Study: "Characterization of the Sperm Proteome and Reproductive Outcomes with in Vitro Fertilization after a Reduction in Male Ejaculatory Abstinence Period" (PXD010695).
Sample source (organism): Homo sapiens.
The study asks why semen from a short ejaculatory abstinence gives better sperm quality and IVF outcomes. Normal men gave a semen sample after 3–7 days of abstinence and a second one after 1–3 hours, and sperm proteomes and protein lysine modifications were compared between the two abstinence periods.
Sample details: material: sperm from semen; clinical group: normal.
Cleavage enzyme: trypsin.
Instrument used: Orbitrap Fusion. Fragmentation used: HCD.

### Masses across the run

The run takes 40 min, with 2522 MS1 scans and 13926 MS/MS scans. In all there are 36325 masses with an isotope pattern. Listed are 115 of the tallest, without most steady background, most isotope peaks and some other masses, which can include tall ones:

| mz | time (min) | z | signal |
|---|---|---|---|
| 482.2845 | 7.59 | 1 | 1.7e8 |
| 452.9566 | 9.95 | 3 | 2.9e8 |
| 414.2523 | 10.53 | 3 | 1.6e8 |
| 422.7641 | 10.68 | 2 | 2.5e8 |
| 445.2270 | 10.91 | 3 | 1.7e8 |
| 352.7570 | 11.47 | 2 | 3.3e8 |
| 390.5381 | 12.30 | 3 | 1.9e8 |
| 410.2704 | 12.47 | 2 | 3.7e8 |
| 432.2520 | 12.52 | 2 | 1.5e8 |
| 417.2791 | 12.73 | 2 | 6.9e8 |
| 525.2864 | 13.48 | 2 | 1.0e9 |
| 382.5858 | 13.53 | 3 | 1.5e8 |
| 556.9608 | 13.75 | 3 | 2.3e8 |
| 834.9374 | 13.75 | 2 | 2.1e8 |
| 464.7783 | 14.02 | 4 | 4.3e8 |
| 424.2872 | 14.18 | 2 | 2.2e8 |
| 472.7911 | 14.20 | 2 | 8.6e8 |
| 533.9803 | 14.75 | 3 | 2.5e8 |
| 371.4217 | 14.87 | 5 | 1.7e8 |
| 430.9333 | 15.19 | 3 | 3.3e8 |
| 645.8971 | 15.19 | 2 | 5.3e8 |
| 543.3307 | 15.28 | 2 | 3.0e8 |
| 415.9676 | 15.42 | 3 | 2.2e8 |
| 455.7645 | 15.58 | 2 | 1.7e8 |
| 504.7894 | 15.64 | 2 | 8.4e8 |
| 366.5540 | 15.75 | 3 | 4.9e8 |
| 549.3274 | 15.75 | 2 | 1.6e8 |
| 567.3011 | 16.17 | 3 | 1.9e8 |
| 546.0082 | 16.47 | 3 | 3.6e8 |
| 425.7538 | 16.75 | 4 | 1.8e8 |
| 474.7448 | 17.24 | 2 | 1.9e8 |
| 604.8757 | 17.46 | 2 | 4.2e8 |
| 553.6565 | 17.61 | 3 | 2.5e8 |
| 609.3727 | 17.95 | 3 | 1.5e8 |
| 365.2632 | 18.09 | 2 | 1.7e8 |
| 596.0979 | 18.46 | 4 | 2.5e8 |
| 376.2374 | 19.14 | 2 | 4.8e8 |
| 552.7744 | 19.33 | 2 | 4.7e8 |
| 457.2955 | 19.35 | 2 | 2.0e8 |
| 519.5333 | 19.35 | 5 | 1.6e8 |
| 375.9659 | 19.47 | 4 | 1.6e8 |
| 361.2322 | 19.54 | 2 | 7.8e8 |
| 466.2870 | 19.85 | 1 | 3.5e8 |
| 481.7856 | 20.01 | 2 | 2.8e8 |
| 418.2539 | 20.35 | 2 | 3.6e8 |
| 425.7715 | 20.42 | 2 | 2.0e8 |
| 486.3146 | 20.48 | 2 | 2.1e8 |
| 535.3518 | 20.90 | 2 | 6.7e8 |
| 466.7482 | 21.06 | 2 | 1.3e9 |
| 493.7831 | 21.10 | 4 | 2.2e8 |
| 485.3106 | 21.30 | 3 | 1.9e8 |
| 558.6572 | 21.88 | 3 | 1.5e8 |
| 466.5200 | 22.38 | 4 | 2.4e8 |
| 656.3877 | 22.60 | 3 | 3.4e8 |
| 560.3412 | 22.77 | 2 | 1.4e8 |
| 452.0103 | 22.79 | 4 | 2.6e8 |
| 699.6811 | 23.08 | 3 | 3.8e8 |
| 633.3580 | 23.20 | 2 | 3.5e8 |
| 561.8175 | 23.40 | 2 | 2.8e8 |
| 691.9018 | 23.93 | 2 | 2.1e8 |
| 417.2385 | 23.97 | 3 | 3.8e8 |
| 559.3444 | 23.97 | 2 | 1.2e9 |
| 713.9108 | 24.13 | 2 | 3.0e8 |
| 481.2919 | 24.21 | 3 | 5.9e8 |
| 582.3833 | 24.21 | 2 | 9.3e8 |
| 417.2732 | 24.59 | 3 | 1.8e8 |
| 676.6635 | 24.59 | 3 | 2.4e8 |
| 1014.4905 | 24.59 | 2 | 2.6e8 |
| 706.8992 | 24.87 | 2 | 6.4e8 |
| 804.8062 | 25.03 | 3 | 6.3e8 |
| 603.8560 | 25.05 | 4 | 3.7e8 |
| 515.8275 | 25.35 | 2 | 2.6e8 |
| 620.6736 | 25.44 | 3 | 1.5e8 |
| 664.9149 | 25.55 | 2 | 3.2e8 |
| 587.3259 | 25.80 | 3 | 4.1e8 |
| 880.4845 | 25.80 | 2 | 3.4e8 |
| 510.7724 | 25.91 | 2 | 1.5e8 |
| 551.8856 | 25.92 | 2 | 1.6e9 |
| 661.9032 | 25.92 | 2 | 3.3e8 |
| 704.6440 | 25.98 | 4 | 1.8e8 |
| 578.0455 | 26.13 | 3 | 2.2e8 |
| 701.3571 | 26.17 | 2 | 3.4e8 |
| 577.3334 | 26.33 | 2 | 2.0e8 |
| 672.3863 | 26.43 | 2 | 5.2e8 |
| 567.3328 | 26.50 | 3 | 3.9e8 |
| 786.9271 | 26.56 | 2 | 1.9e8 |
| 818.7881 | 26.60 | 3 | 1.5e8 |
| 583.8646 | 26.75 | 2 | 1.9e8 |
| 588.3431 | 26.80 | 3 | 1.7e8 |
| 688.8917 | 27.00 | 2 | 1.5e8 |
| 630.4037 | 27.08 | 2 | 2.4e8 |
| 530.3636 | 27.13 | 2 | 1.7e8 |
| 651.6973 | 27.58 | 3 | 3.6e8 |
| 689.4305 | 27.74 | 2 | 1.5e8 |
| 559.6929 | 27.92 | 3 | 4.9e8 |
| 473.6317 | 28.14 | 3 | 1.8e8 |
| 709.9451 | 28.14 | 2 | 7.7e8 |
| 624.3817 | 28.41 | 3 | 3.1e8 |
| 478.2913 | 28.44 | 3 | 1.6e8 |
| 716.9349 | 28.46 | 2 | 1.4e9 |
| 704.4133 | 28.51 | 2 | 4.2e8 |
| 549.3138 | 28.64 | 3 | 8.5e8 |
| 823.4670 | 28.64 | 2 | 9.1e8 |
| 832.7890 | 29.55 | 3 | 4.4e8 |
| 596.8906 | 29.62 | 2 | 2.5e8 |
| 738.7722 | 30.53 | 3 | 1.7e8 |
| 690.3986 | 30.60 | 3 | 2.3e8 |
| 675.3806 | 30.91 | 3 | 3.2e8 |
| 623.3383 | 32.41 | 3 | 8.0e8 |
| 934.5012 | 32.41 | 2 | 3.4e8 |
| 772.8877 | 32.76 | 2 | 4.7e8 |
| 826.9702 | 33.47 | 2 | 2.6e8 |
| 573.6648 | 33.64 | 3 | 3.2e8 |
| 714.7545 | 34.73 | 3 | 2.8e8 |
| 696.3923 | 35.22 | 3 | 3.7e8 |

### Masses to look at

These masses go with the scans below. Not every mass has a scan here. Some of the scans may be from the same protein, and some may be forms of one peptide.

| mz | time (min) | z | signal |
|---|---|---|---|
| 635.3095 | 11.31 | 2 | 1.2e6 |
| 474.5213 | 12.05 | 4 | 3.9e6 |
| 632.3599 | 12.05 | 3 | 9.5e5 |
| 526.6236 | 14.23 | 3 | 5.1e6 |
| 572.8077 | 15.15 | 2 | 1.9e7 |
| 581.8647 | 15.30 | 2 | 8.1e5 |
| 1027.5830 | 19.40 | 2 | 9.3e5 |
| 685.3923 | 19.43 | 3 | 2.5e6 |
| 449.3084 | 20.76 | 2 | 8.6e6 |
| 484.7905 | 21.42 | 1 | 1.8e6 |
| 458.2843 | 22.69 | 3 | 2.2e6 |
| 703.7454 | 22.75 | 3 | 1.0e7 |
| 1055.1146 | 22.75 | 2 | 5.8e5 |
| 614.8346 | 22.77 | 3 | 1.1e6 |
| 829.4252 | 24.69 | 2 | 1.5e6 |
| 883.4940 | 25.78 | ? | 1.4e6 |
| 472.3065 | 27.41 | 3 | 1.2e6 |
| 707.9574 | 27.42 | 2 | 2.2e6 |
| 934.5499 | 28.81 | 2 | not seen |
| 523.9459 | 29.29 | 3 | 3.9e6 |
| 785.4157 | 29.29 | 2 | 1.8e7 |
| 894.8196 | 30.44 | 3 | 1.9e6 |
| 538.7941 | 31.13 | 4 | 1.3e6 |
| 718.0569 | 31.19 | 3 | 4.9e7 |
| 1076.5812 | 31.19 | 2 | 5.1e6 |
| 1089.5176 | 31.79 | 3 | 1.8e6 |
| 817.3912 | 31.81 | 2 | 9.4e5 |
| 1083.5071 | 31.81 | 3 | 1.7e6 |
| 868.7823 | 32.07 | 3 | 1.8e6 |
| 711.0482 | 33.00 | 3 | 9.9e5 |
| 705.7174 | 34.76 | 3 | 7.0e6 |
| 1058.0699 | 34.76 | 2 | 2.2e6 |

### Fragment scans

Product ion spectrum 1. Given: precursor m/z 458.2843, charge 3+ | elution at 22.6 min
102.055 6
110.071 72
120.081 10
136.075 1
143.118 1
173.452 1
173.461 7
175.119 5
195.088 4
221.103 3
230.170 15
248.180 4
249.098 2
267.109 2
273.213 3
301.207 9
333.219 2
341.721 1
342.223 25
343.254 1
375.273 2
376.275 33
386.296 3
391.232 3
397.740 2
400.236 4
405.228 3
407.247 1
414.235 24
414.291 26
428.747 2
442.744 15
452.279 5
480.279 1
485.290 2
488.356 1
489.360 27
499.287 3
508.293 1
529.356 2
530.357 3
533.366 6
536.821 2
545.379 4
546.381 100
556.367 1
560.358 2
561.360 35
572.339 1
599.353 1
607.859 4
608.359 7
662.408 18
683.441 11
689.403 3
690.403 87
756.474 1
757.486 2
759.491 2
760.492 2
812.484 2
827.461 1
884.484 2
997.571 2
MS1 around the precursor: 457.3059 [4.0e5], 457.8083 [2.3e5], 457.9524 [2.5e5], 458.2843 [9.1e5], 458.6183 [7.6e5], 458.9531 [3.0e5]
Ion assignments: 376.275 = y1 +K[TMT6plex], 489.360 = y2 +L, 546.381 = y3 +G, 683.441 = y4 +H, 342.223 = y4 2+, 812.484 = y5 +E, 480.279 = y6 2+ +F, 536.821 = y7 2+ +L, 301.207 = b1 +[TMT6plex]-A, 414.291 = b2 +L, 561.360 = b3 +F, 690.403 = b4 +E, 827.461 = b5 +H, 414.235 = b5 2+, 884.484 = b6 +G, 442.744 = b6 2+, 997.571 = b7 +L, 499.287 = b7 2+, 529.356 = y3-NH3, 397.740 = y5-H2O 2+, 405.228 = b5-H2O 2+, 273.213 = a1, 386.296 = a2, 533.366 = a3, 662.408 = a4, 452.279 = p-H2O 3+, 195.088 = internal-HG, 249.098 = internal-EH-H2O, 267.109 = internal-EH, 102.055 = E immonium, 110.071 = H immonium, 120.081 = F immonium, 230.170 = whole tag
Possible sequences:
1. [TMT6plex]-ALFEHGLK[TMT6plex] (prob. 0.99)
Source protein: Small G protein signaling modulator 3 (SGSM3, Q96HU1)

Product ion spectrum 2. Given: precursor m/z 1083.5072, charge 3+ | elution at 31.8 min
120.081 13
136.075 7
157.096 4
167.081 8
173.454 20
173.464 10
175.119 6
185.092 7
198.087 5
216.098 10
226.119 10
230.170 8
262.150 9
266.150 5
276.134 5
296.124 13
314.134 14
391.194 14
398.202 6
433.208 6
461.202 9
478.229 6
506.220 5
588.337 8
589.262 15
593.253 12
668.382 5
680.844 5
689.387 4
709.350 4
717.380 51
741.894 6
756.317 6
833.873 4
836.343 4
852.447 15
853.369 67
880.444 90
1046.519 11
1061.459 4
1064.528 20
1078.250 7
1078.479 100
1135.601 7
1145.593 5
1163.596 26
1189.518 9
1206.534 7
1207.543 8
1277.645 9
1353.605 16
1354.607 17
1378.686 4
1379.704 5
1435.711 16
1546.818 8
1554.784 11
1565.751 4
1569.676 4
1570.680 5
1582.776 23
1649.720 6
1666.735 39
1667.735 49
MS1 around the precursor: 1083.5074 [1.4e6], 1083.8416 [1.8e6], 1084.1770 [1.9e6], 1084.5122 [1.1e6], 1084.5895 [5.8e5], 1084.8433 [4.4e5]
Ion assignments: 175.119 = y1 +R, 262.150 = y2 +S, 391.194 = y3 +E, 506.220 = y4 +D, 593.253 = y5 +S, 756.317 = y6 +Y, 853.369 = y7 +P, 1078.479 = y9 +PQ, 1206.534 = y10 +Q, 1353.605 = y11 +F, 1569.676 = y13 +SE, 1666.735 = y14 +P, 833.873 = y14 2+, 588.337 = b4, 717.380 = b5 +E, 880.444 = b6 +Y, 1064.528 = b8 +PS, 1163.596 = b9 +V, 1277.645 = b10 +N, 1378.686 = b11 +T, 1435.711 = b12 +G, 1582.776 = b13 +F, 836.343 = y7-NH3, 1061.459 = y9-NH3, 1189.518 = y10-NH3, 1649.720 = y14-NH3, 1046.519 = b8-H2O, 1145.593 = b9-H2O, 1565.751 = b13-NH3, 689.387 = a5, 852.447 = a6, 1135.601 = a9, 1554.784 = a13, 157.096 = internal-PS-CO, 167.081 = internal-PS-H2O, 185.092 = internal-PS, 198.087 = internal-NT-H2O, 216.098 = internal-NT, 226.119 = internal-QP, 276.134 = internal-FQ, 296.124 = internal-PSE-H2O, 314.134 = internal-PSE, 398.202 = internal-PSVN, 461.202 = internal-FPSE, 589.262 = internal-PSEFQ, 120.081 = F immonium, 136.075 = Y immonium, 230.170 = whole tag, 1207.543 = y10 M+1, 1354.607 = y11 M+1, 1570.680 = y13 M+1, 1667.735 = y14 M+1
Possible sequences:
1. [TMT6plex]-LGGMEYPSVNTGFPSEFQPQPYSDESR (prob. 0.99)
Source protein: Radial spoke head protein 6 homolog A (RSPH6A, Q9H0K4)

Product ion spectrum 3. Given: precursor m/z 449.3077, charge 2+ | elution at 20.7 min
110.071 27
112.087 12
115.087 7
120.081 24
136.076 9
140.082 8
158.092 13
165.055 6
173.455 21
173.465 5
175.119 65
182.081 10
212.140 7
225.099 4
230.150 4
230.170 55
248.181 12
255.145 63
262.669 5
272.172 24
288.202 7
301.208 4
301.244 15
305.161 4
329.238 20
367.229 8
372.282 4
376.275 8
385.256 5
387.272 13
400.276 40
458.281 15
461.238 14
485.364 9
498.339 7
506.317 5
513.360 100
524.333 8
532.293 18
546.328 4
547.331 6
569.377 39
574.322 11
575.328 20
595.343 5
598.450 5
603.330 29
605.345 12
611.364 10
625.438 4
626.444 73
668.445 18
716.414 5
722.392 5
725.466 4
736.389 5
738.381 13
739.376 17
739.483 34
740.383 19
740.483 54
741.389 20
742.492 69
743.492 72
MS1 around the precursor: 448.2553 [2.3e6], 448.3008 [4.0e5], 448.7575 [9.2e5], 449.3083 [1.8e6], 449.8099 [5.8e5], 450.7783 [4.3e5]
Ion assignments: no assignments
Possible sequences: unassigned

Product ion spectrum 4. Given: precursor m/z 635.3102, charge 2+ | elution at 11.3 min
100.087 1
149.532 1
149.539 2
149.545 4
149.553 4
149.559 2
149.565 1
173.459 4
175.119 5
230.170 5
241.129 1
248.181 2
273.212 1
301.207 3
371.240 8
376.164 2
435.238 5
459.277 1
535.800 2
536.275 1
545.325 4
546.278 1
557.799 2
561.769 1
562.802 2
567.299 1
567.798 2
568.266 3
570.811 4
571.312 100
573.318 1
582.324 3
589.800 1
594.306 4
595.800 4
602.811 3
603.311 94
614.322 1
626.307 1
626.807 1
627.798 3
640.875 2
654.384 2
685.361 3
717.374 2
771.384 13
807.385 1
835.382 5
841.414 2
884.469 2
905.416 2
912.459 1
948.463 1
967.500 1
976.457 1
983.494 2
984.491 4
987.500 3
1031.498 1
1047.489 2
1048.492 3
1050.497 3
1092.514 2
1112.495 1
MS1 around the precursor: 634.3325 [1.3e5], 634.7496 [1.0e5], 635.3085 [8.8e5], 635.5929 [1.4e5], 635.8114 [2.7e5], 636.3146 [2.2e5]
Ion assignments: 175.119 = y1 +R, 435.238 = y3 +LM[Oxidation], 301.207 = b1 +[TMT6plex]-A, 459.277 = b3 +SA, 573.318 = b4 +N, 835.382 = b6 +M[Oxidation]D, 948.463 = b7 +L, 371.240 = y3-CH4SO, 905.416 = y8-CH4SO, 771.384 = b6-CH4SO, 884.469 = b7-CH4SO, 1031.498 = b8-CH4SO, 273.212 = a1, 545.325 = a4, 807.385 = a6, 603.311 = p-CH4SO 2+, 626.307 = p-H2O 2+, 230.170 = whole tag, 626.807 = p-H2O 2+ M+1
Possible sequences:
1. [TMT6plex]-ASANM[Oxidation]DLM[Oxidation]R (prob. 0.90)
Source protein: Cytosol aminopeptidase (LAP3, P28838)

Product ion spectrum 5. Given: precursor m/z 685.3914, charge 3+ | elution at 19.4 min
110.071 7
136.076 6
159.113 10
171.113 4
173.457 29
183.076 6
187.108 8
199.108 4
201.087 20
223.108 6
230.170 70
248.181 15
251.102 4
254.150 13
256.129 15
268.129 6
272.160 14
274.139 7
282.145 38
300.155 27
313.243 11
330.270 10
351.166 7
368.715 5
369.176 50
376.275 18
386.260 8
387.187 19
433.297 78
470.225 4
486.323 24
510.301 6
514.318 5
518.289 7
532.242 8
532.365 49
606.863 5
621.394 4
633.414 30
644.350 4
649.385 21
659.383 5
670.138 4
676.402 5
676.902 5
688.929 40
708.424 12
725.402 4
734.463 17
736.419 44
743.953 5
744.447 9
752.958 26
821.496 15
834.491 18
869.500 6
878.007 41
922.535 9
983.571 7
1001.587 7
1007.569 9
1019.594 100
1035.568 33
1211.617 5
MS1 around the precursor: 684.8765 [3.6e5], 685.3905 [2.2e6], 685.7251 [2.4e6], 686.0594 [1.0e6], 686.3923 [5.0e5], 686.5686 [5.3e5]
Ion assignments: 376.275 = y1 +K[TMT6plex], 433.297 = y2 +G, 532.365 = y3 +V, 633.414 = y4 +T, 734.463 = y5 +T, 821.496 = y6 +S, 922.535 = y7 +T, 1019.594 = y8 +P, 510.301 = y8 2+, 688.929 = y9 2+ +K[TMT6plex], 752.958 = y10 2+ +Q, 834.491 = y11 2+ +Y, 878.007 = y12 2+ +S, 201.087 = b2 +[Acetyl]-AS, 300.155 = b3 +V, 387.187 = b4 +S, 1035.568 = b7 +YQK[TMT6plex], 518.289 = b7 2+, 1001.587 = y8-H2O, 743.953 = y10-H2O 2+, 744.447 = y10-NH3 2+, 869.500 = y12-NH3 2+, 183.076 = b2-H2O, 282.145 = b3-H2O, 369.176 = b4-H2O, 532.242 = b5-H2O, 272.160 = a3, 1007.569 = a7, 159.113 = internal-SV-CO, 171.113 = internal-PT-CO, 187.108 = internal-SV, 199.108 = internal-PT, 223.108 = internal-SY-CO, 251.102 = internal-SY, 256.129 = internal-SVS-H2O, 274.139 = internal-SVS, 486.323 = internal-QK[TMT6plex], 649.385 = internal-YQK[TMT6plex], 736.419 = internal-SYQK[TMT6plex], 136.076 = Y immonium, 230.170 = whole tag
Possible sequences:
1. [Acetyl]-ASVSYQK[TMT6plex]PTSTTVGK[TMT6plex] (prob. 0.99)
Source protein: Protein SPMIP2 (SPMIP2, Q96LM5)

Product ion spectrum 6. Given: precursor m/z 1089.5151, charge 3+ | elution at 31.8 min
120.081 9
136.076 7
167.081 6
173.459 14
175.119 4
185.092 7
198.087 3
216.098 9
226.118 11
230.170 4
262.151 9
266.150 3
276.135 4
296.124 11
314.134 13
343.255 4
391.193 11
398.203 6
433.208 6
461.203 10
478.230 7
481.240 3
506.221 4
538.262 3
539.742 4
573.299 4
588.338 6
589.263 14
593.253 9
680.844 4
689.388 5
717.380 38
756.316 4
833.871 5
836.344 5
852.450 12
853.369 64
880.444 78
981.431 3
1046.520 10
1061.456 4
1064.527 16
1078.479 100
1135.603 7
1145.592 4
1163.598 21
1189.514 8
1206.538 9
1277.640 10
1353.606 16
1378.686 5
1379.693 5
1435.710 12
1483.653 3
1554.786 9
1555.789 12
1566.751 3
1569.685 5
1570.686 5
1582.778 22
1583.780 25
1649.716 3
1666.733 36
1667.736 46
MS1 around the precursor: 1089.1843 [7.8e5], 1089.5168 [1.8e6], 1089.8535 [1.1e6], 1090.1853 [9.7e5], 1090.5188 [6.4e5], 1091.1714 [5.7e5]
Ion assignments: 175.119 = y1 +R, 262.151 = y2 +S, 391.193 = y3 +E, 506.221 = y4 +D, 593.253 = y5 +S, 756.316 = y6 +Y, 853.369 = y7 +P, 981.431 = y8 +Q, 1078.479 = y9 +P, 539.742 = y9 2+, 1206.538 = y10 +Q, 1353.606 = y11 +F, 1569.685 = y13 +SE, 343.255 = b1 +[TMT6plex]-L, 588.338 = b4 +GGM, 717.380 = b5 +E, 880.444 = b6 +Y, 1064.527 = b8 +PS, 1163.598 = b9 +V, 1277.640 = b10 +N, 1378.686 = b11 +T, 1435.710 = b12 +G, 1582.778 = b13 +F, 836.344 = y7-NH3, 1061.456 = y9-NH3, 1189.514 = y10-NH3, 1046.520 = b8-H2O, 1145.592 = b9-H2O, 689.388 = a5, 852.450 = a6, 1135.603 = a9, 1554.786 = a13, 167.081 = internal-PS-H2O, 185.092 = internal-PS, 198.087 = internal-NT-H2O, 216.098 = internal-NT, 226.118 = internal-QP, 276.135 = internal-FQ, 398.203 = internal-PSVN, 120.081 = F immonium, 136.076 = Y immonium, 230.170 = whole tag, 1379.693 = b11 M+1, 1555.789 = a13 M+1, 1570.686 = y13 M+1, 1583.780 = b13 M+1
Possible sequences:
1. [TMT6plex]-LGGMEYPSVNTGFP[Oxidation]SEFQPQPYSDESR as its M+2 isotope (prob. 0.90)
Source protein: Radial spoke head protein 6 homolog A (RSPH6A, Q9H0K4)

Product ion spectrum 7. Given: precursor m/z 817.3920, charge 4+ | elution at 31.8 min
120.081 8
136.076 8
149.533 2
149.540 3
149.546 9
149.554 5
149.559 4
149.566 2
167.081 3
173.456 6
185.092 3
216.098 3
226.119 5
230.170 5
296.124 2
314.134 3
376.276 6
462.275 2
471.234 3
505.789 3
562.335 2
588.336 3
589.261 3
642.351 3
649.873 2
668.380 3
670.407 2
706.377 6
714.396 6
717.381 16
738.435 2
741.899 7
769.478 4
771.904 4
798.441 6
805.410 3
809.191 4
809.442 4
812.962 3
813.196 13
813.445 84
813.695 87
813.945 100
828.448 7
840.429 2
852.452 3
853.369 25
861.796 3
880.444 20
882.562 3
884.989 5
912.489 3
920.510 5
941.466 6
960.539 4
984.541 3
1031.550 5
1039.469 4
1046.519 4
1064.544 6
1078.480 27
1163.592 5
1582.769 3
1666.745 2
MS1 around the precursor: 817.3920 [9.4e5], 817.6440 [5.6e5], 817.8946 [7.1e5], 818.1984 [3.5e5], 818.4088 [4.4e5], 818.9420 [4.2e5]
Ion assignments: 853.369 = y7, 1078.480 = y9 +PQ, 588.336 = b4, 717.381 = b5 +E, 880.444 = b6 +Y, 1163.592 = b9 +PSV, 1582.769 = b13, 1046.519 = b8-H2O, 852.452 = a6, 120.081 = F immonium, 136.076 = Y immonium, 230.170 = whole tag
Possible sequences:
1. [TMT6plex]-LGGMEYPSVNTGFP[Oxidation]SEFQPQPYSDESR as its M+2 isotope (prob. 0.25)
Source protein: Radial spoke head protein 6 homolog A (RSPH6A, Q9H0K4), if the peptide is right

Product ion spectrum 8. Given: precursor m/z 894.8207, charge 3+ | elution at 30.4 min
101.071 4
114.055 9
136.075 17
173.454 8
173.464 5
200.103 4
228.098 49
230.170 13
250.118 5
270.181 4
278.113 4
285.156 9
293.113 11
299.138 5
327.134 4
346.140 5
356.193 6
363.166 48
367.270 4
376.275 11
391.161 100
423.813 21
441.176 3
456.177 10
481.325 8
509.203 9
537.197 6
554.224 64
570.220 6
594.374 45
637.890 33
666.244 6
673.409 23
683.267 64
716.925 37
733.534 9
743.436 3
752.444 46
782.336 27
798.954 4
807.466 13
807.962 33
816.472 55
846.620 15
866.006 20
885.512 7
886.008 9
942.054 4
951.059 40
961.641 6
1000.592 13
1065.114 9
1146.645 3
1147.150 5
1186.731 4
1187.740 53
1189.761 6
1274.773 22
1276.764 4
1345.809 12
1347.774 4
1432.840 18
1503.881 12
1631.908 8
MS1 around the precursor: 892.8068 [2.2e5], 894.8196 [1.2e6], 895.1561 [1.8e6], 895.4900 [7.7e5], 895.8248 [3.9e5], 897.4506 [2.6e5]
Ion assignments: 376.275 = y1 +K[TMT6plex], 733.534 = y2 +K[TMT6plex], 367.270 = y2 2+, 846.620 = y3 +I, 423.813 = y3 2+, 961.641 = y4 +D, 481.325 = y4 2+, 1187.740 = y6 +PE, 594.374 = y6 2+, 1274.773 = y7 +S, 637.890 = y7 2+, 1345.809 = y8 +A, 673.409 = y8 2+, 1432.840 = y9 +S, 716.925 = y9 2+, 1503.881 = y10 +A, 752.444 = y10 2+, 816.472 = y11 2+ +Q, 866.006 = y12 2+ +V, 951.059 = y14 2+ +LG, 1000.592 = y15 2+ +V, 1065.114 = y16 2+ +E, 1146.645 = y17 2+ +Y, 114.055 = b1 +[Acetyl]-A, 228.098 = b2 +N, 391.161 = b3 +Y, 554.224 = b4 +Y, 683.267 = b5 +E, 782.336 = b6 +V, 743.436 = y10-H2O 2+, 807.466 = y11-H2O 2+, 807.962 = y11-NH3 2+, 885.512 = y13-H2O 2+, 886.008 = y13-NH3 2+, 942.054 = y14-H2O 2+, 537.197 = b4-NH3, 666.244 = b5-NH3, 200.103 = a2, 363.166 = a3, 250.118 = internal-NY-CO, 270.181 = internal-VLG, 278.113 = internal-NY, 285.156 = internal-GVQ, 293.113 = internal-YE, 299.138 = internal-YY-CO, 327.134 = internal-YY, 356.193 = internal-GVQA, 441.176 = internal-NYY, 456.177 = internal-YYE, 570.220 = internal-NYYE, 101.071 = Q immonium, 136.075 = Y immonium, 230.170 = whole tag, 1147.150 = y17 2+ M+1
Possible sequences:
1. [Acetyl]-ANYYEVLGVQASASPEDIK[TMT6plex]K[TMT6plex] (prob. 0.99)
Source protein: DnaJ homolog subfamily B member 8 (DNAJB8, Q8NHS0)

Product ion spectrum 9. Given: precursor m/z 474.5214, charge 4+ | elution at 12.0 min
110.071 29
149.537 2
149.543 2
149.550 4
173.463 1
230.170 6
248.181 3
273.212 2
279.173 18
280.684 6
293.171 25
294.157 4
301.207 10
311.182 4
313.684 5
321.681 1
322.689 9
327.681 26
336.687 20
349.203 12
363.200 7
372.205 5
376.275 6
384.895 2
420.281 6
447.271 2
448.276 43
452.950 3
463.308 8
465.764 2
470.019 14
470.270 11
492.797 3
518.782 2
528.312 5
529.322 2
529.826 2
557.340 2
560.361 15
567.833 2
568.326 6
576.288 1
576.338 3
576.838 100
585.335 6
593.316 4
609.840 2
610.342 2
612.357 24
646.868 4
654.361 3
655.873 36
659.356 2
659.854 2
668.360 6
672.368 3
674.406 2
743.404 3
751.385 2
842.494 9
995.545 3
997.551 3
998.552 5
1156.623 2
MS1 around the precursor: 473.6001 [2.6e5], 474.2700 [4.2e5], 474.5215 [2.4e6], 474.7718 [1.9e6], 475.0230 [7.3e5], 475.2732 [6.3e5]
Ion assignments: 376.275 = y1 +K[TMT6plex], 463.308 = y2 +S, 560.361 = y3 +P, 280.684 = y3 2+, 674.406 = y4 +N, 842.494 = y6 +PA, 528.312 = y8 2+ +GR, 576.838 = y9 2+ +P, 384.895 = y9 3+, 612.357 = y10 2+ +A, 655.873 = y11 2+ +S, 301.207 = b1 +[TMT6plex]-A, 448.276 = b2 +F, 585.335 = b3 +H, 293.171 = b3 2+, 672.368 = b4 +S, 336.687 = b4 2+, 743.404 = b5 +A, 372.205 = b5 2+, 668.360 = b11 2+, 567.833 = y9-H2O 2+, 568.326 = y9-NH3 2+, 646.868 = y11-H2O 2+, 654.361 = b4-H2O, 327.681 = b4-H2O 2+, 363.200 = b5-H2O 2+, 518.782 = b8-NH3 2+, 659.356 = b11-H2O 2+, 273.212 = a1, 420.281 = a2, 557.340 = a3, 470.019 = p-H2O 4+, 470.270 = p-NH3 4+, 311.182 = internal-PGR, 593.316 = internal-PGRPAN, 110.071 = H immonium, 230.170 = whole tag, 659.854 = b11-H2O 2+ M+1
Possible sequences:
1. [TMT6plex]-AFHSAPGRPANPSK[TMT6plex] (prob. 0.99)
Source protein: Oxysterol-binding protein 2 (OSBP2, Q969R2)

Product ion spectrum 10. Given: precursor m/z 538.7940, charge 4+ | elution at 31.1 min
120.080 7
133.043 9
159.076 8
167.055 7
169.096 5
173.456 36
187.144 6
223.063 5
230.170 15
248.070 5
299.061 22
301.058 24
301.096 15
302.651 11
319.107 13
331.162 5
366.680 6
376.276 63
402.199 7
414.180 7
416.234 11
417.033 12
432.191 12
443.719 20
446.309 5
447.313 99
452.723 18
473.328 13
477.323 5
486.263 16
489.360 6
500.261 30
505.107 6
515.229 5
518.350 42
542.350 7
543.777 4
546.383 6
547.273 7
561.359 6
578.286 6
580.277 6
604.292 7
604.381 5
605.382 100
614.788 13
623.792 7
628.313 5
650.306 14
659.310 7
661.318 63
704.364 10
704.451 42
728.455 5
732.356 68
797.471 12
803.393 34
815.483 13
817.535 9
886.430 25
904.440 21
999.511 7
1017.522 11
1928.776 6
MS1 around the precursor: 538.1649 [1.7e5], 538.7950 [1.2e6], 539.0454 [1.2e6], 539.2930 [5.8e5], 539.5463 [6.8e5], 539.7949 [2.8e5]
Ion assignments: 376.276 = y1 +K[TMT6plex], 447.313 = y2 +A, 518.350 = y3 +A, 605.382 = y4 +S, 704.451 = y5 +V, 817.535 = y6 +I, 416.234 = b2 +[TMT6plex]-AD, 547.273 = b3 +M, 604.292 = b4 +G, 661.318 = b5 +G, 732.356 = b6 +A, 803.393 = b7 +A, 904.440 = b8 +T, 1017.522 = b9 +I, 886.430 = b8-H2O, 999.511 = b9-H2O, 704.364 = a6, 159.076 = internal-SA, 248.070 = internal-C[Carbamidomethyl]S, 301.096 = internal-C[Carbamidomethyl]SA-H2O, 319.107 = internal-C[Carbamidomethyl]SA, 432.191 = internal-IC[Carbamidomethyl]SA, 133.043 = C(cam) immonium, 230.170 = whole tag
Possible sequences:
1. [TMT6plex]-ADMGGAATIC[Carbamidomethyl]SAIVSAAK[TMT6plex] (prob. 0.99)
Source protein: Cytosol aminopeptidase (LAP3, P28838)

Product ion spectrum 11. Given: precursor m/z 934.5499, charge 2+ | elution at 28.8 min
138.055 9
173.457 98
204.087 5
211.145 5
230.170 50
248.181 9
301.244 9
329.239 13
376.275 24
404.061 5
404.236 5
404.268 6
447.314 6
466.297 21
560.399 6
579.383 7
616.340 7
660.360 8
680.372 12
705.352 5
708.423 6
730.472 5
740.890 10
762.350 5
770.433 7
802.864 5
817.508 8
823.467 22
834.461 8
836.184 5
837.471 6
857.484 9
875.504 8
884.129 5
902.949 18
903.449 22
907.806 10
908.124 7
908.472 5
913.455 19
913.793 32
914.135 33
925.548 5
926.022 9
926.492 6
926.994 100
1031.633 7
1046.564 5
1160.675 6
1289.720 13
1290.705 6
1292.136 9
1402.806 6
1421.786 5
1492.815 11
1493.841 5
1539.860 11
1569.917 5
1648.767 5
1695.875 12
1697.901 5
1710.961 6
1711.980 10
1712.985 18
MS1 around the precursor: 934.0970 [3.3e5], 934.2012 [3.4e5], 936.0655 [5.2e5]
Ion assignments: 376.275 = y1 +K[TMT6plex], 447.314 = y2 +A, 560.399 = y3 +L, 817.508 = y5 +EQ, 1031.633 = y7 +TI, 1160.675 = y8 +E, 1289.720 = y9 +E, 1402.806 = y10 +L, 1539.860 = y11 +H, 770.433 = y11 2+, 329.239 = b1 +[TMT6plex]-V, 466.297 = b2 +H, 579.383 = b3 +L, 708.423 = b4 +E, 837.471 = b5 +E, 1421.786 = b10, 1492.815 = b11 +A, 1290.705 = b9-H2O, 301.244 = a1, 925.548 = p-H2O 2+, 230.170 = whole tag
Possible sequences:
1. [TMT6plex]-VHLEETIEQLAK[TMT6plex] (prob. 0.99)
Source protein: Oxysterol-binding protein 2 (OSBP2, Q969R2)

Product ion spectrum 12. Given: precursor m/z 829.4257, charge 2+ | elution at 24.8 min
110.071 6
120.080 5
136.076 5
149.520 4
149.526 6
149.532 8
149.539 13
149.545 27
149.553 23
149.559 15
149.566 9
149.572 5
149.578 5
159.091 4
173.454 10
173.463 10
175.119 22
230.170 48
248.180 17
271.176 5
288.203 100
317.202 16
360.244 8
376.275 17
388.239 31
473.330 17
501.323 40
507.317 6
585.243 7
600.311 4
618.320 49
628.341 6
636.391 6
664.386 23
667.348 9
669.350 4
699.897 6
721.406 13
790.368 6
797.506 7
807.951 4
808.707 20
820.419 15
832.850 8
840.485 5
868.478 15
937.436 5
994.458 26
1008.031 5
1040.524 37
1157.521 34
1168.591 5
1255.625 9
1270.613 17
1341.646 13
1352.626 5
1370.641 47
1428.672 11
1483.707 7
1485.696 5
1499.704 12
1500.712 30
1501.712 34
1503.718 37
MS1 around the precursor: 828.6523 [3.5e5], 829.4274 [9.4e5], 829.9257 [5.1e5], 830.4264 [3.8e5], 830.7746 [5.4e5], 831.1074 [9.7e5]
Ion assignments: 175.119 = y1 +R, 288.203 = y2 +L, 618.320 = y5 +QSN[Deamidated], 790.368 = y7 +GD, 937.436 = y8 +F, 994.458 = y9 +G, 1157.521 = y10 +Y, 1270.613 = y11 +I, 1341.646 = y12 +A, 317.202 = b1 +[TMT6plex]-S, 388.239 = b2 +A, 501.323 = b3 +I, 664.386 = b4 +Y, 721.406 = b5 +G, 868.478 = b6 +F, 1040.524 = b8 +GD, 1168.591 = b9 +Q, 1255.625 = b10 +S, 1370.641 = b11 +N[Deamidated], 271.176 = y2-NH3, 600.311 = y5-H2O, 1352.626 = b11-H2O, 360.244 = a2, 473.330 = a3, 636.391 = a4, 840.485 = a6, 820.419 = p-H2O 2+, 120.080 = F immonium, 136.076 = Y immonium, 230.170 = whole tag
Possible sequences:
1. [TMT6plex]-SAIYGFGDQSN[Deamidated]LR (prob. 0.99)
Source protein: Saccharopine dehydrogenase-like oxidoreductase (SCCPDH, Q8NBX0)

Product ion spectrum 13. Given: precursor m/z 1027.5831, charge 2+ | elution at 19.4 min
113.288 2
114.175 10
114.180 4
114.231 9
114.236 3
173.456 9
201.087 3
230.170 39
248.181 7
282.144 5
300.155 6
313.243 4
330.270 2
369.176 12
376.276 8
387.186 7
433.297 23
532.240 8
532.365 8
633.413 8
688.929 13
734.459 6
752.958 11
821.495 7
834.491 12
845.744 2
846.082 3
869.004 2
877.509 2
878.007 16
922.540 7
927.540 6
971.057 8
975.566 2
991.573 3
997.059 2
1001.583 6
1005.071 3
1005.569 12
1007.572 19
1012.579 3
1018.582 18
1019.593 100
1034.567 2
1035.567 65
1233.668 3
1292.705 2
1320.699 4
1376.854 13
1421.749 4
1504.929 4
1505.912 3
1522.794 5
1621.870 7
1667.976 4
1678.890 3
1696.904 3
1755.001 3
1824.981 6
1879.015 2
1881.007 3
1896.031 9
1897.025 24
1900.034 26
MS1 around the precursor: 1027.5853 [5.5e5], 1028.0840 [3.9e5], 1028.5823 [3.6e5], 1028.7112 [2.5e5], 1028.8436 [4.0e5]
Same neutral mass as scan 5, at another charge and at about the same time. Shared peaks include scan 5's y5, y6, y7, y8, y9 2+, y10 2+, y11 2+ and y12 2+.
Ion assignments: 376.276 = y1 +K[TMT6plex], 433.297 = y2 +G, 532.365 = y3 +V, 633.413 = y4 +T, 734.459 = y5 +T, 821.495 = y6 +S, 922.540 = y7 +T, 1019.593 = y8 +P, 1376.854 = y9 +K[TMT6plex], 688.929 = y9 2+, 752.958 = y10 2+ +Q, 1667.976 = y11 +Y, 834.491 = y11 2+, 1755.001 = y12 +S, 878.007 = y12 2+, 927.540 = y13 2+ +V, 971.057 = y14 2+ +S, 201.087 = b2 +[Acetyl]-AS, 300.155 = b3 +V, 387.186 = b4 +S, 1035.567 = b7 +YQK[TMT6plex], 1233.668 = b9 +PT, 1320.699 = b10 +S, 1421.749 = b11 +T, 1522.794 = b12 +T, 1621.870 = b13 +V, 1678.890 = b14 +G, 1001.583 = y8-H2O, 869.004 = y12-H2O 2+, 282.144 = b3-H2O, 369.176 = b4-H2O, 532.240 = b5-H2O, 1007.572 = a7, 1292.705 = a10, 1018.582 = p-H2O 2+, 230.170 = whole tag
Possible sequences:
1. [Acetyl]-ASVSYQK[TMT6plex]PTSTTVGK[TMT6plex] (prob. 0.99)
Source protein: Protein SPMIP2 (SPMIP2, Q96LM5)

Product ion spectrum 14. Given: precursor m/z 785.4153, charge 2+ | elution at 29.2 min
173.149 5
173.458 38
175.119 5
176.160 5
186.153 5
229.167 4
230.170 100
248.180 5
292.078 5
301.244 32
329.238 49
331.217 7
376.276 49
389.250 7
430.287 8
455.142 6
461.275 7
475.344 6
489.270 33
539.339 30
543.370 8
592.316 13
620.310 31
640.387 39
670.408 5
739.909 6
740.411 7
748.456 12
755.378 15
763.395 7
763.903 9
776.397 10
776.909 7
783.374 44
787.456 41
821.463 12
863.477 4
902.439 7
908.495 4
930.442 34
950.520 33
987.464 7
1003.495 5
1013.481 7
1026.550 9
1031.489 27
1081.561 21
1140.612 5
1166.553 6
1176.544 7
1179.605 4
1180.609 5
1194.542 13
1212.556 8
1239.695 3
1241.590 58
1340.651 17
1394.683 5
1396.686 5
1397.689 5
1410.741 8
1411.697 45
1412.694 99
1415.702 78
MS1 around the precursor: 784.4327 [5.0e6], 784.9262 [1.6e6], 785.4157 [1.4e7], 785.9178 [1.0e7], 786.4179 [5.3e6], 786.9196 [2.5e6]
Ion assignments: 376.276 = y1 +K[TMT6plex], 539.339 = y2 +Y, 640.387 = y3 +T, 787.456 = y4 +F, 950.520 = y5 +Y, 1081.561 = y6 +M, 1241.590 = y7 +C[Carbamidomethyl], 329.238 = b1 +[TMT6plex]-V, 489.270 = b2 +C[Carbamidomethyl], 620.310 = b3 +M, 783.374 = b4 +Y, 930.442 = b5 +F, 1031.489 = b6 +T, 1013.481 = b6-H2O, 1176.544 = b7-H2O, 301.244 = a1, 461.275 = a2, 592.316 = a3, 755.378 = a4, 1003.495 = a6, 292.078 = internal-C[Carbamidomethyl]M, 455.142 = internal-C[Carbamidomethyl]MY, 230.170 = whole tag
Possible sequences:
1. [TMT6plex]-VC[Carbamidomethyl]MYFTYK[TMT6plex] (prob. 0.99)
Source protein: Elongin-C (ELOC, Q15369)

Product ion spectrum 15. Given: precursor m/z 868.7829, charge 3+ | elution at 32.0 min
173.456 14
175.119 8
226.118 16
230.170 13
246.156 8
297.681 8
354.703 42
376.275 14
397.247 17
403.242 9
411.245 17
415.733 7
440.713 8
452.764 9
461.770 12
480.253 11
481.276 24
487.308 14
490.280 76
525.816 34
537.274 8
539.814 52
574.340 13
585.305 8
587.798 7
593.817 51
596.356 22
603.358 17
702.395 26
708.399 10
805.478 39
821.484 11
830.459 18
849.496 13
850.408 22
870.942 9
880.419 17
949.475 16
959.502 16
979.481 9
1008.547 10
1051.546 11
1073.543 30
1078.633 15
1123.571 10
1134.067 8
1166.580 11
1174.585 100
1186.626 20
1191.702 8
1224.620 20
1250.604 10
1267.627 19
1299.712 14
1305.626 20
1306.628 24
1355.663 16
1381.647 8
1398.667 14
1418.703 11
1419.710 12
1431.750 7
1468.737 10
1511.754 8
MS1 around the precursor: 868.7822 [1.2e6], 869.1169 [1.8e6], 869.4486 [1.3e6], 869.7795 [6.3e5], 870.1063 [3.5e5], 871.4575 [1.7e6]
Ion assignments: 175.119 = y1 +R, 246.156 = y2 +A, 850.408 = y7, 949.475 = y8 +V, 1174.585 = y10 +PQ, 587.798 = y10 2+, 1305.626 = y11 +M, 1418.703 = y12 +L, 487.308 = b3 +[TMT6plex]-GSL, 574.340 = b4 +S, 702.395 = b5 +Q, 830.459 = b6 +Q, 959.502 = b7 +E, 1073.543 = b8 +N, 1186.626 = b9 +L, 1299.712 = b10 +L, 230.170 = whole tag, 1306.628 = y11 M+1, 1419.710 = y12 M+1
Possible sequences:
1. [TMT6plex]-GSLSQQENLLMPQVFQAEEAR (prob. 0.99)
Source protein: Radial spoke head protein 6 homolog A (RSPH6A, Q9H0K4)

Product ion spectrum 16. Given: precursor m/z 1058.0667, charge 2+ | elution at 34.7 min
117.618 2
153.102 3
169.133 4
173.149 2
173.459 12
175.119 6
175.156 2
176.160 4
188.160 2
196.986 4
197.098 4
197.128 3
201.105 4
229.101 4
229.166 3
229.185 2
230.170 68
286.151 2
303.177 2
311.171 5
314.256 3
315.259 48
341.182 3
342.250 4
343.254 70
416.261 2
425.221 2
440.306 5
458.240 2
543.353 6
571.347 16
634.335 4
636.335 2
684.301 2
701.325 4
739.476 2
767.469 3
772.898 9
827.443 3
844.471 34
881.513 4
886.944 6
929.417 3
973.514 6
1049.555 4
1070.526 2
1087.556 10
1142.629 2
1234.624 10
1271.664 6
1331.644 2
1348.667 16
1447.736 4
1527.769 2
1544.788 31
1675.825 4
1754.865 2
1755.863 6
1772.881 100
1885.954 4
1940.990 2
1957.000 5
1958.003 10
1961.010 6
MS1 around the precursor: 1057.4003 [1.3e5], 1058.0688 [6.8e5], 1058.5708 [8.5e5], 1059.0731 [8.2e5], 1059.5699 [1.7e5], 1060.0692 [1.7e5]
Ion assignments: 175.119 = y1 +R, 303.177 = y2 +Q, 416.261 = y3 +L, 634.335 = y5 +SM, 844.471 = y7 +PL, 973.514 = y8 +E, 1087.556 = y9 +N, 1234.624 = y10 +F, 1348.667 = y11 +N, 1447.736 = y12 +V, 1544.788 = y13 +P, 772.898 = y13 2+, 1675.825 = y14 +M, 1772.881 = y15 +P, 886.944 = y15 2+, 343.254 = b1 +[TMT6plex]-I, 440.306 = b2 +P, 571.347 = b3 +M, 767.469 = b5 +PV, 881.513 = b6 +N, 1142.629 = b8 +FN, 1271.664 = b9 +E, 286.151 = y2-NH3, 827.443 = y7-NH3, 1070.526 = y9-NH3, 1331.644 = y11-NH3, 1527.769 = y13-NH3, 1754.865 = y15-H2O, 1755.863 = y15-NH3, 315.259 = a1, 543.353 = a3, 739.476 = a5, 1049.555 = p-NH3 2+, 169.133 = internal-PV-CO, 197.128 = internal-PV, 201.105 = internal-PM-CO, 229.101 = internal-PM, 311.171 = internal-PVN, 425.221 = internal-PMPV, 458.240 = internal-PVNF, 701.325 = internal-PVNFNE, 230.170 = whole tag
Possible sequences:
1. [TMT6plex]-IPMPVNFNEPLSMLQR (prob. 0.99)
Source protein: Oxysterol-binding protein 2 (OSBP2, Q969R2) (or a close relative)

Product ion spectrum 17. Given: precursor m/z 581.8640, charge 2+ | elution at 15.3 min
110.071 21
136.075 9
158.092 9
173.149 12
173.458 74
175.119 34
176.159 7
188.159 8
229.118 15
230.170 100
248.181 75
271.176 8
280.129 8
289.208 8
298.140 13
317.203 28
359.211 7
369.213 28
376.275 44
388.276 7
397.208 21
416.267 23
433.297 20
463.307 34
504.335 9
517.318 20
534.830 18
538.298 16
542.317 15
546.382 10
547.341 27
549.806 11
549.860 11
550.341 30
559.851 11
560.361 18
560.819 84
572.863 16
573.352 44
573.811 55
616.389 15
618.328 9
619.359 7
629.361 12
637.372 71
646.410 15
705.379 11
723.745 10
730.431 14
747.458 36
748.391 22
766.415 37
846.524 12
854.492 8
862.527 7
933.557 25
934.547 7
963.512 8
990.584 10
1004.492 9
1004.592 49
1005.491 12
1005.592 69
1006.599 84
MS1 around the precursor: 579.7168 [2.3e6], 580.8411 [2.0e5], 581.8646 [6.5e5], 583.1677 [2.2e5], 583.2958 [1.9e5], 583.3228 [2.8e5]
Ion assignments: 376.275 = y1 +K[TMT6plex], 433.297 = y2 +G, 547.341 = y3 +N, 646.410 = y4 +V, 747.458 = y5 +T, 846.524 = y6 +V, 317.203 = b1 +[TMT6plex]-S, 416.267 = b2 +V, 517.318 = b3 +T, 616.389 = b4 +V, 730.431 = b5 +N, 289.208 = a1, 388.276 = a2, 572.863 = p-H2O 2+, 573.352 = p-NH3 2+, 230.170 = whole tag
Possible sequences:
1. [TMT6plex]-SVTVNGK[TMT6plex] (prob. 0.99)
Source protein: DnaJ homolog subfamily B member 8 (DNAJB8, Q8NHS0)

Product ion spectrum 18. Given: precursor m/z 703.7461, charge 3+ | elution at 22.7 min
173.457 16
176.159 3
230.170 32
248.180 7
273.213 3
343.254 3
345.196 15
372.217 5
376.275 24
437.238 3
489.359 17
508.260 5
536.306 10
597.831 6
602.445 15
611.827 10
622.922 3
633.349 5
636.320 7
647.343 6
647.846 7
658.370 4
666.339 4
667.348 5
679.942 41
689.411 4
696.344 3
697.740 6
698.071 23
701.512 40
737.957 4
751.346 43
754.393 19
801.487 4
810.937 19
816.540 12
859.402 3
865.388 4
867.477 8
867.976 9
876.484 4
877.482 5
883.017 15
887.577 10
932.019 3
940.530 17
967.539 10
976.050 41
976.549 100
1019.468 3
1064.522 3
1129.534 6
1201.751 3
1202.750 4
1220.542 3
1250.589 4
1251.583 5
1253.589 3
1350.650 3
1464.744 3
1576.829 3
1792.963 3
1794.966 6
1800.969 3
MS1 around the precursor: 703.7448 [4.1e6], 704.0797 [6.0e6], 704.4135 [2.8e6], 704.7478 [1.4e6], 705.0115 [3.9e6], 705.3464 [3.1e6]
Ion assignments: 376.275 = y1 +K[TMT6plex], 489.359 = y2 +L, 602.445 = y3 +I, 701.512 = y4 +V, 816.540 = y5 +D, 887.577 = y6 +A, 622.922 = y7 2+ +K[TMT6plex], 679.942 = y8 2+ +N, 801.487 = y10 2+ +QD, 883.017 = y11 2+ +Y, 345.196 = b1 +[TMT6plex]-D, 508.260 = b2 +Y, 636.320 = b3 +Q, 751.346 = b4 +D, 865.388 = b5 +N, 611.827 = b6 2+ +K[TMT6plex], 647.343 = b7 2+ +A, 754.393 = b9 2+ +DV, 810.937 = b10 2+ +I, 867.477 = b11 2+ +L, 696.344 = b8-NH3 2+, 697.740 = p-H2O 3+, 698.071 = p-NH3 3+, 658.370 = internal-DNK[TMT6plex]A, 230.170 = whole tag, 647.846 = b7 2+ M+1, 867.976 = b11 2+ M+1
Possible sequences:
1. [TMT6plex]-DYQDNK[TMT6plex]ADVILK[TMT6plex] (prob. 0.99)
Source protein: Eukaryotic translation initiation factor 1A, Y-chromosomal (EIF1AY, O14602) (or a close relative)

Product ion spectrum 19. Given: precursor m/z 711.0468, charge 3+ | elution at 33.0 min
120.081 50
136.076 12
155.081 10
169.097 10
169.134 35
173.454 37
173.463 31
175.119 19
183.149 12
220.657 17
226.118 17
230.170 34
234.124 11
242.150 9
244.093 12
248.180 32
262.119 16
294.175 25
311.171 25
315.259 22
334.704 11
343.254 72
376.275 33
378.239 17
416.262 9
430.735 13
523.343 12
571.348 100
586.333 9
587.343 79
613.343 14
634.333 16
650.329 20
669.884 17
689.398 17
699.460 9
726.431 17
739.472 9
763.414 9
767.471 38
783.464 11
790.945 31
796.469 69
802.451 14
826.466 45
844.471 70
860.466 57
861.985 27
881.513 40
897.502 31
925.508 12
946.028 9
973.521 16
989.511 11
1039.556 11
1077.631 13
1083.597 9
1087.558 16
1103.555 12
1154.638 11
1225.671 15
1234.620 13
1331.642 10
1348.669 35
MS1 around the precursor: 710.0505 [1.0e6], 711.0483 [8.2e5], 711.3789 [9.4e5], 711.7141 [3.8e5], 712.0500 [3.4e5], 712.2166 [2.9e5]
Against scan 16, the neutral mass is about 16.00 Da heavier. Recurring here: that scan's b1, b3, b5, b6, y1 and y3. Moved by the same mass: scan 16's y5 to 650.329, y7 to 860.466, y8 to 989.511, y9 to 1103.555.
Ion assignments: 175.119 = y1 +R, 416.262 = y3 +LQ, 650.329 = y5 +SM[Oxidation], 763.414 = y6 +L, 860.466 = y7 +P, 430.735 = y7 2+, 989.511 = y8 +E, 1103.555 = y9 +N, 343.254 = b1 +[TMT6plex]-I, 571.348 = b3 +PM, 767.471 = b5 +PV, 881.513 = b6 +N, 586.333 = y5-CH4SO, 796.469 = y7-CH4SO, 925.508 = y8-CH4SO, 1039.556 = y9-CH4SO, 315.259 = a1, 739.472 = a5, 311.171 = internal-PVN, 120.081 = F immonium, 230.170 = whole tag
Possible sequences:
1. [TMT6plex]-IPMPVNFNEPLSM[Oxidation]LQR (prob. 0.55)
2. [TMT6plex]-IPM[Oxidation]PVNFNEPLSMLQR (prob. 0.45)
Source protein: Oxysterol-binding protein 2 (OSBP2, Q969R2) (or a close relative)

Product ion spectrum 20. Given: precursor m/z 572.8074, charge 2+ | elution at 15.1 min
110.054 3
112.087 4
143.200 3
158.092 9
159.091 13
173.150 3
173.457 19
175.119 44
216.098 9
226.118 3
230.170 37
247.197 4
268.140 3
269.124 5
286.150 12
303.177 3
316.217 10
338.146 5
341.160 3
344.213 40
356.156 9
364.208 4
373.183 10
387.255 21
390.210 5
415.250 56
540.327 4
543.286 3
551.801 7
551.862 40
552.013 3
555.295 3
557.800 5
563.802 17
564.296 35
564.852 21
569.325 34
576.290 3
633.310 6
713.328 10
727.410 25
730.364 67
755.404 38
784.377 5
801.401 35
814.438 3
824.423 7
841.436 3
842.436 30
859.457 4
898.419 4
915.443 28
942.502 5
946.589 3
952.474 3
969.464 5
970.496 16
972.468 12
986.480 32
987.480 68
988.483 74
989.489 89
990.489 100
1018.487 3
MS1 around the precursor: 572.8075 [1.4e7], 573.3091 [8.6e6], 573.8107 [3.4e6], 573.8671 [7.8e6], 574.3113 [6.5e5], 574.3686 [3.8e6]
Ion assignments: 175.119 = y1 +R, 303.177 = y2 +Q, 390.210 = y3 +S, 576.290 = y4 +W, 633.310 = y5 +G, 730.364 = y6 +P, 801.401 = y7 +A, 344.213 = b1 +[TMT6plex]-N, 415.250 = b2 +A, 569.325 = b4 +PG, 755.404 = b5 +W, 842.436 = b6 +S, 970.496 = b7 +Q, 158.092 = y1-NH3, 286.150 = y2-NH3, 373.183 = y3-NH3, 784.377 = y7-NH3, 824.423 = b6-H2O, 316.217 = a1, 387.255 = a2, 727.410 = a5, 814.438 = a6, 942.502 = a7, 563.802 = p-H2O 2+, 564.296 = p-NH3 2+, 216.098 = internal-SQ, 226.118 = internal-APG, 341.160 = internal-PGW, 112.087 = R-NH3 immonium, 159.091 = W immonium, 230.170 = whole tag
Possible sequences:
1. [TMT6plex]-NAPGWSQR (prob. 0.99)
Source protein: Radial spoke head protein 6 homolog A (RSPH6A, Q9H0K4)

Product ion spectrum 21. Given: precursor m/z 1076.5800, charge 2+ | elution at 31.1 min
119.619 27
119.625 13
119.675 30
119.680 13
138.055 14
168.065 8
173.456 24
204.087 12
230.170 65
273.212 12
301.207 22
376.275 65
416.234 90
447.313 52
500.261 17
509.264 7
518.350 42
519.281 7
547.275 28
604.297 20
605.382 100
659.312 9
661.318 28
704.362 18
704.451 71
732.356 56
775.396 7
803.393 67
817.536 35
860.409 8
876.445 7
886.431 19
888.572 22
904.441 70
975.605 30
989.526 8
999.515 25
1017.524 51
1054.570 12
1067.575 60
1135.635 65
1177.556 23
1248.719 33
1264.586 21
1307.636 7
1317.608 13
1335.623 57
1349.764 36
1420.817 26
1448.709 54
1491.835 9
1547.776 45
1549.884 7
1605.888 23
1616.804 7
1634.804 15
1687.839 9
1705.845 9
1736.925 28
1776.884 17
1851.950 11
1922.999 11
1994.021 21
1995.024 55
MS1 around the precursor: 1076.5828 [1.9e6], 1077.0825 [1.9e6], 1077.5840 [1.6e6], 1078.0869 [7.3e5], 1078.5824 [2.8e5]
Same neutral mass as scan 10, in a different charge state and at about the same time. Shared peaks include that scan's b8, b9, y1, y2, y3, y4, y5 and y6.
Ion assignments: 376.275 = y1 +K[TMT6plex], 447.313 = y2 +A, 518.350 = y3 +A, 605.382 = y4 +S, 704.451 = y5 +V, 817.536 = y6 +I, 888.572 = y7 +A, 975.605 = y8 +S, 1135.635 = y9 +C[Carbamidomethyl], 1248.719 = y10 +I, 1349.764 = y11 +T, 1491.835 = y13 +AA, 1605.888 = y15 +GG, 1736.925 = y16 +M, 1851.950 = y17 +D, 301.207 = b1 +[TMT6plex]-A, 416.234 = b2 +D, 547.275 = b3 +M, 604.297 = b4 +G, 661.318 = b5 +G, 732.356 = b6 +A, 803.393 = b7 +A, 904.441 = b8 +T, 1017.524 = b9 +I, 1177.556 = b10 +C[Carbamidomethyl], 1264.586 = b11 +S, 1335.623 = b12 +A, 1448.709 = b13 +I, 1547.776 = b14 +V, 1634.804 = b15 +S, 1705.845 = b16 +A, 1776.884 = b17 +A, 886.431 = b8-H2O, 999.515 = b9-H2O, 1317.608 = b12-H2O, 1616.804 = b15-H2O, 1687.839 = b16-H2O, 273.212 = a1, 519.281 = a3, 704.362 = a6, 775.396 = a7, 876.445 = a8, 989.526 = a9, 1307.636 = a12, 1067.575 = p-H2O 2+, 230.170 = whole tag
Possible sequences:
1. [TMT6plex]-ADMGGAATIC[Carbamidomethyl]SAIVSAAK[TMT6plex] (prob. 0.99)
Source protein: Cytosol aminopeptidase (LAP3, P28838)

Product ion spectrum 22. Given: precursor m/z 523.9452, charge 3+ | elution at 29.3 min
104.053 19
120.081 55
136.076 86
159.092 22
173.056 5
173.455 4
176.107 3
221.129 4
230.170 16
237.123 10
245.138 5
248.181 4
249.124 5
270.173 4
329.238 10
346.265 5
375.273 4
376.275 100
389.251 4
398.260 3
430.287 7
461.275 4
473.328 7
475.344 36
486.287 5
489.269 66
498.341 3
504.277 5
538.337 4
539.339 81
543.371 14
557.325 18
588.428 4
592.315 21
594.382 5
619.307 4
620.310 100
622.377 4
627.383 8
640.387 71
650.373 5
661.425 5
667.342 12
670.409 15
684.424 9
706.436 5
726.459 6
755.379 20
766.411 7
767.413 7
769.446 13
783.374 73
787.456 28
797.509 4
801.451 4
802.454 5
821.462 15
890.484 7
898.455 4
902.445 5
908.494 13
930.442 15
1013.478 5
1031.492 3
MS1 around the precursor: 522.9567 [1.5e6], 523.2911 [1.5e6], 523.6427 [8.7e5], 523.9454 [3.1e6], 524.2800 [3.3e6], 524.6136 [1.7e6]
The same neutral mass as scan 14, in a different charge state and at about the same time. Shared peaks include scan 14's b3, b4, b5, b6, y1, y2, y3 and y4.
Ion assignments: 376.275 = y1 +K[TMT6plex], 539.339 = y2 +Y, 270.173 = y2 2+, 640.387 = y3 +T, 787.456 = y4 +F, 329.238 = b1 +[TMT6plex]-V, 489.269 = b2 +C[Carbamidomethyl], 620.310 = b3 +M, 783.374 = b4 +Y, 930.442 = b5 +F, 1031.492 = b6 +T, 622.377 = y3-H2O, 769.446 = y4-H2O, 1013.478 = b6-H2O, 461.275 = a2, 592.315 = a3, 755.379 = a4, 902.445 = a5, 221.129 = internal-FT-CO, 249.124 = internal-FT, 104.053 = M immonium, 120.081 = F immonium, 136.076 = Y immonium, 230.170 = whole tag
Possible sequences:
1. [TMT6plex]-VC[Carbamidomethyl]MYFTYK[TMT6plex] (prob. 0.99)
Source protein: Elongin-C (ELOC, Q15369)
Probable second peptide in the scan: [TMT6plex]-GAAGALMVYDITR (3+), giving 389.251 = y3, 486.287 = b4, 504.277 = y4, 557.325 = b5, 667.342 = y5, 670.409 = b6, 766.411 = y6, 801.451 = b7

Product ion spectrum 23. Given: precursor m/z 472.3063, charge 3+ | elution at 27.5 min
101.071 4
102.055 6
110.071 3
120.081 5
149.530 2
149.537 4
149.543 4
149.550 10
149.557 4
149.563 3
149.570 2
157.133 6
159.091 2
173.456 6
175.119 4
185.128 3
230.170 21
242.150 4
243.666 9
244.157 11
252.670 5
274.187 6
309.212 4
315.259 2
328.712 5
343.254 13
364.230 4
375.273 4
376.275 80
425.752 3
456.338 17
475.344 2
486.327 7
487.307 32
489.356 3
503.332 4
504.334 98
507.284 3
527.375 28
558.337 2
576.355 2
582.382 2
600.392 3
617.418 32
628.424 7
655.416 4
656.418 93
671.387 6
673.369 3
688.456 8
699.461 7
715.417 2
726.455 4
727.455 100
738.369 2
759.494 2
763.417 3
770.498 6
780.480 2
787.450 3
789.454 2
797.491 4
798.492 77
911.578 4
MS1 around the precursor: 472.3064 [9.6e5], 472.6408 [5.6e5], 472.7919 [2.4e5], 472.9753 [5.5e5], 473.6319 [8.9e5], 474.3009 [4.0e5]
Ion assignments: 376.275 = y1 +K[TMT6plex], 504.334 = y2 +Q, 252.670 = y2 2+, 617.418 = y3 +L, 309.212 = y3 2+, 688.456 = y4 +A, 759.494 = y5 +A, 343.254 = b1 +[TMT6plex]-L, 456.338 = b2 +L, 527.375 = b3 +A, 656.418 = b4 +E, 727.455 = b5 +A, 798.492 = b6 +A, 911.578 = b7 +L, 486.327 = y2-H2O, 487.307 = y2-NH3, 244.157 = y2-NH3 2+, 600.392 = y3-NH3, 780.480 = b6-H2O, 315.259 = a1, 628.424 = a4, 699.461 = a5, 770.498 = a6, 157.133 = internal-LA-CO, 185.128 = internal-LA, 242.150 = internal-LQ, 101.071 = Q immonium, 102.055 = E immonium, 230.170 = whole tag
Possible sequences:
1. [TMT6plex]-LLAEAALQK[TMT6plex] (prob. 0.99)
Source protein: WD repeat-containing protein 35 (WDR35, Q9P2L0)

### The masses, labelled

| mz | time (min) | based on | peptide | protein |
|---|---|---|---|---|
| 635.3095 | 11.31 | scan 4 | [TMT6plex]-ASANM[Oxidation]DLM[Oxidation]R | LAP3 |
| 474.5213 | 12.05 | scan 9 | [TMT6plex]-AFHSAPGRPANPSK[TMT6plex] | OSBP2 |
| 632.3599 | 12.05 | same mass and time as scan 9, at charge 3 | [TMT6plex]-AFHSAPGRPANPSK[TMT6plex] | OSBP2 |
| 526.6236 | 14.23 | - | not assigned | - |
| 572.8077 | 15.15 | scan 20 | [TMT6plex]-NAPGWSQR | RSPH6A |
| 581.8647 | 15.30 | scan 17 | [TMT6plex]-SVTVNGK[TMT6plex] | DNAJB8 |
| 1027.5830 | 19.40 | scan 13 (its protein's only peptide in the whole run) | [Acetyl]-ASVSYQK[TMT6plex]PTSTTVGK[TMT6plex] | SPMIP2 (rests on one peptide) |
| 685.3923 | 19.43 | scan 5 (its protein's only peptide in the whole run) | [Acetyl]-ASVSYQK[TMT6plex]PTSTTVGK[TMT6plex] | SPMIP2 (rests on one peptide) |
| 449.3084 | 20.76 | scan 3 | not assigned | - |
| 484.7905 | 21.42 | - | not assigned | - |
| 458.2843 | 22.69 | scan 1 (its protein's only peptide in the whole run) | [TMT6plex]-ALFEHGLK[TMT6plex] | SGSM3 (rests on one peptide) |
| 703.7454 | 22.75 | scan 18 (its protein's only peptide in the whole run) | [TMT6plex]-DYQDNK[TMT6plex]ADVILK[TMT6plex] | EIF1AY (or a close relative) (rests on one peptide) |
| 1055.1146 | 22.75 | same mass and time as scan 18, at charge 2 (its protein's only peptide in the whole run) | [TMT6plex]-DYQDNK[TMT6plex]ADVILK[TMT6plex] | EIF1AY (or a close relative) (rests on one peptide) |
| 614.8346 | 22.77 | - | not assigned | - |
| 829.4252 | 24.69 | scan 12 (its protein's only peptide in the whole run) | [TMT6plex]-SAIYGFGDQSN[Deamidated]LR | SCCPDH (rests on one peptide) |
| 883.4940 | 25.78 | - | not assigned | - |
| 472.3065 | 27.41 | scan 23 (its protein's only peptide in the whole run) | [TMT6plex]-LLAEAALQK[TMT6plex] | WDR35 (rests on one peptide) |
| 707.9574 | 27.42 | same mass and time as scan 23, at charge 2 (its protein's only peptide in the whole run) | [TMT6plex]-LLAEAALQK[TMT6plex] | WDR35 (rests on one peptide) |
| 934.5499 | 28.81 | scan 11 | [TMT6plex]-VHLEETIEQLAK[TMT6plex] | OSBP2 |
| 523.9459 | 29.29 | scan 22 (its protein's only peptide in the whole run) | [TMT6plex]-VC[Carbamidomethyl]MYFTYK[TMT6plex] | ELOC (rests on one peptide) |
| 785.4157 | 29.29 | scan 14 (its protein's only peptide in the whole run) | [TMT6plex]-VC[Carbamidomethyl]MYFTYK[TMT6plex] | ELOC (rests on one peptide) |
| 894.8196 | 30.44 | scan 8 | [Acetyl]-ANYYEVLGVQASASPEDIK[TMT6plex]K[TMT6plex] | DNAJB8 |
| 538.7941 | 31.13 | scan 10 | [TMT6plex]-ADMGGAATIC[Carbamidomethyl]SAIVSAAK[TMT6plex] | LAP3 |
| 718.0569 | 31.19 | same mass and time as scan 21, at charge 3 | [TMT6plex]-ADMGGAATIC[Carbamidomethyl]SAIVSAAK[TMT6plex] | LAP3 |
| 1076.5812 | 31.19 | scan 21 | [TMT6plex]-ADMGGAATIC[Carbamidomethyl]SAIVSAAK[TMT6plex] | LAP3 |
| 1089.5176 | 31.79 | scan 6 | [TMT6plex]-LGGMEYPSVNTGFP[Oxidation]SEFQPQPYSDESR as its M+2 isotope | RSPH6A |
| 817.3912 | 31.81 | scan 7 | [TMT6plex]-LGGMEYPSVNTGFP[Oxidation]SEFQPQPYSDESR as its M+2 isotope (only a guess) | RSPH6A, if the peptide is right |
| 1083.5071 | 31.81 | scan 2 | [TMT6plex]-LGGMEYPSVNTGFPSEFQPQPYSDESR | RSPH6A |
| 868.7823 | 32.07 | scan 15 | [TMT6plex]-GSLSQQENLLMPQVFQAEEAR | RSPH6A |
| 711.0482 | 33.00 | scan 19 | [TMT6plex]-IPMPVNFNEPLSM[Oxidation]LQR (site uncertain) | OSBP2 (or a close relative) |
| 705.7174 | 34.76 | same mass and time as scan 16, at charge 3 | [TMT6plex]-IPMPVNFNEPLSMLQR | OSBP2 (or a close relative) |
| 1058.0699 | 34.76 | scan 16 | [TMT6plex]-IPMPVNFNEPLSMLQR | OSBP2 (or a close relative) |

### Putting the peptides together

- Scans 2, 6, 15 and 20: 3 peptides of Radial spoke head protein 6 homolog A (RSPH6A, Q9H0K4). These scans cover residues 53-108 of its 717 residues. Scan 7 may belong here too.
- Scans 4, 10 and 21: 2 peptides of Cytosol aminopeptidase (LAP3, P28838). These scans cover residues 295-321 of its 519 residues.
- Scans 8 and 17: 2 peptides of DnaJ homolog subfamily B member 8 (DNAJB8, Q8NHS0). These scans cover residues 2-21 and 217-223 of its 232 residues.
- Scans 9, 11, 16 and 19: 3 peptides of Oxysterol-binding protein 2 (OSBP2, Q969R2). These scans cover residues 397-408, 416-429 and 538-553 of its 916 residues. 1 of the peptides could also come from a close relative.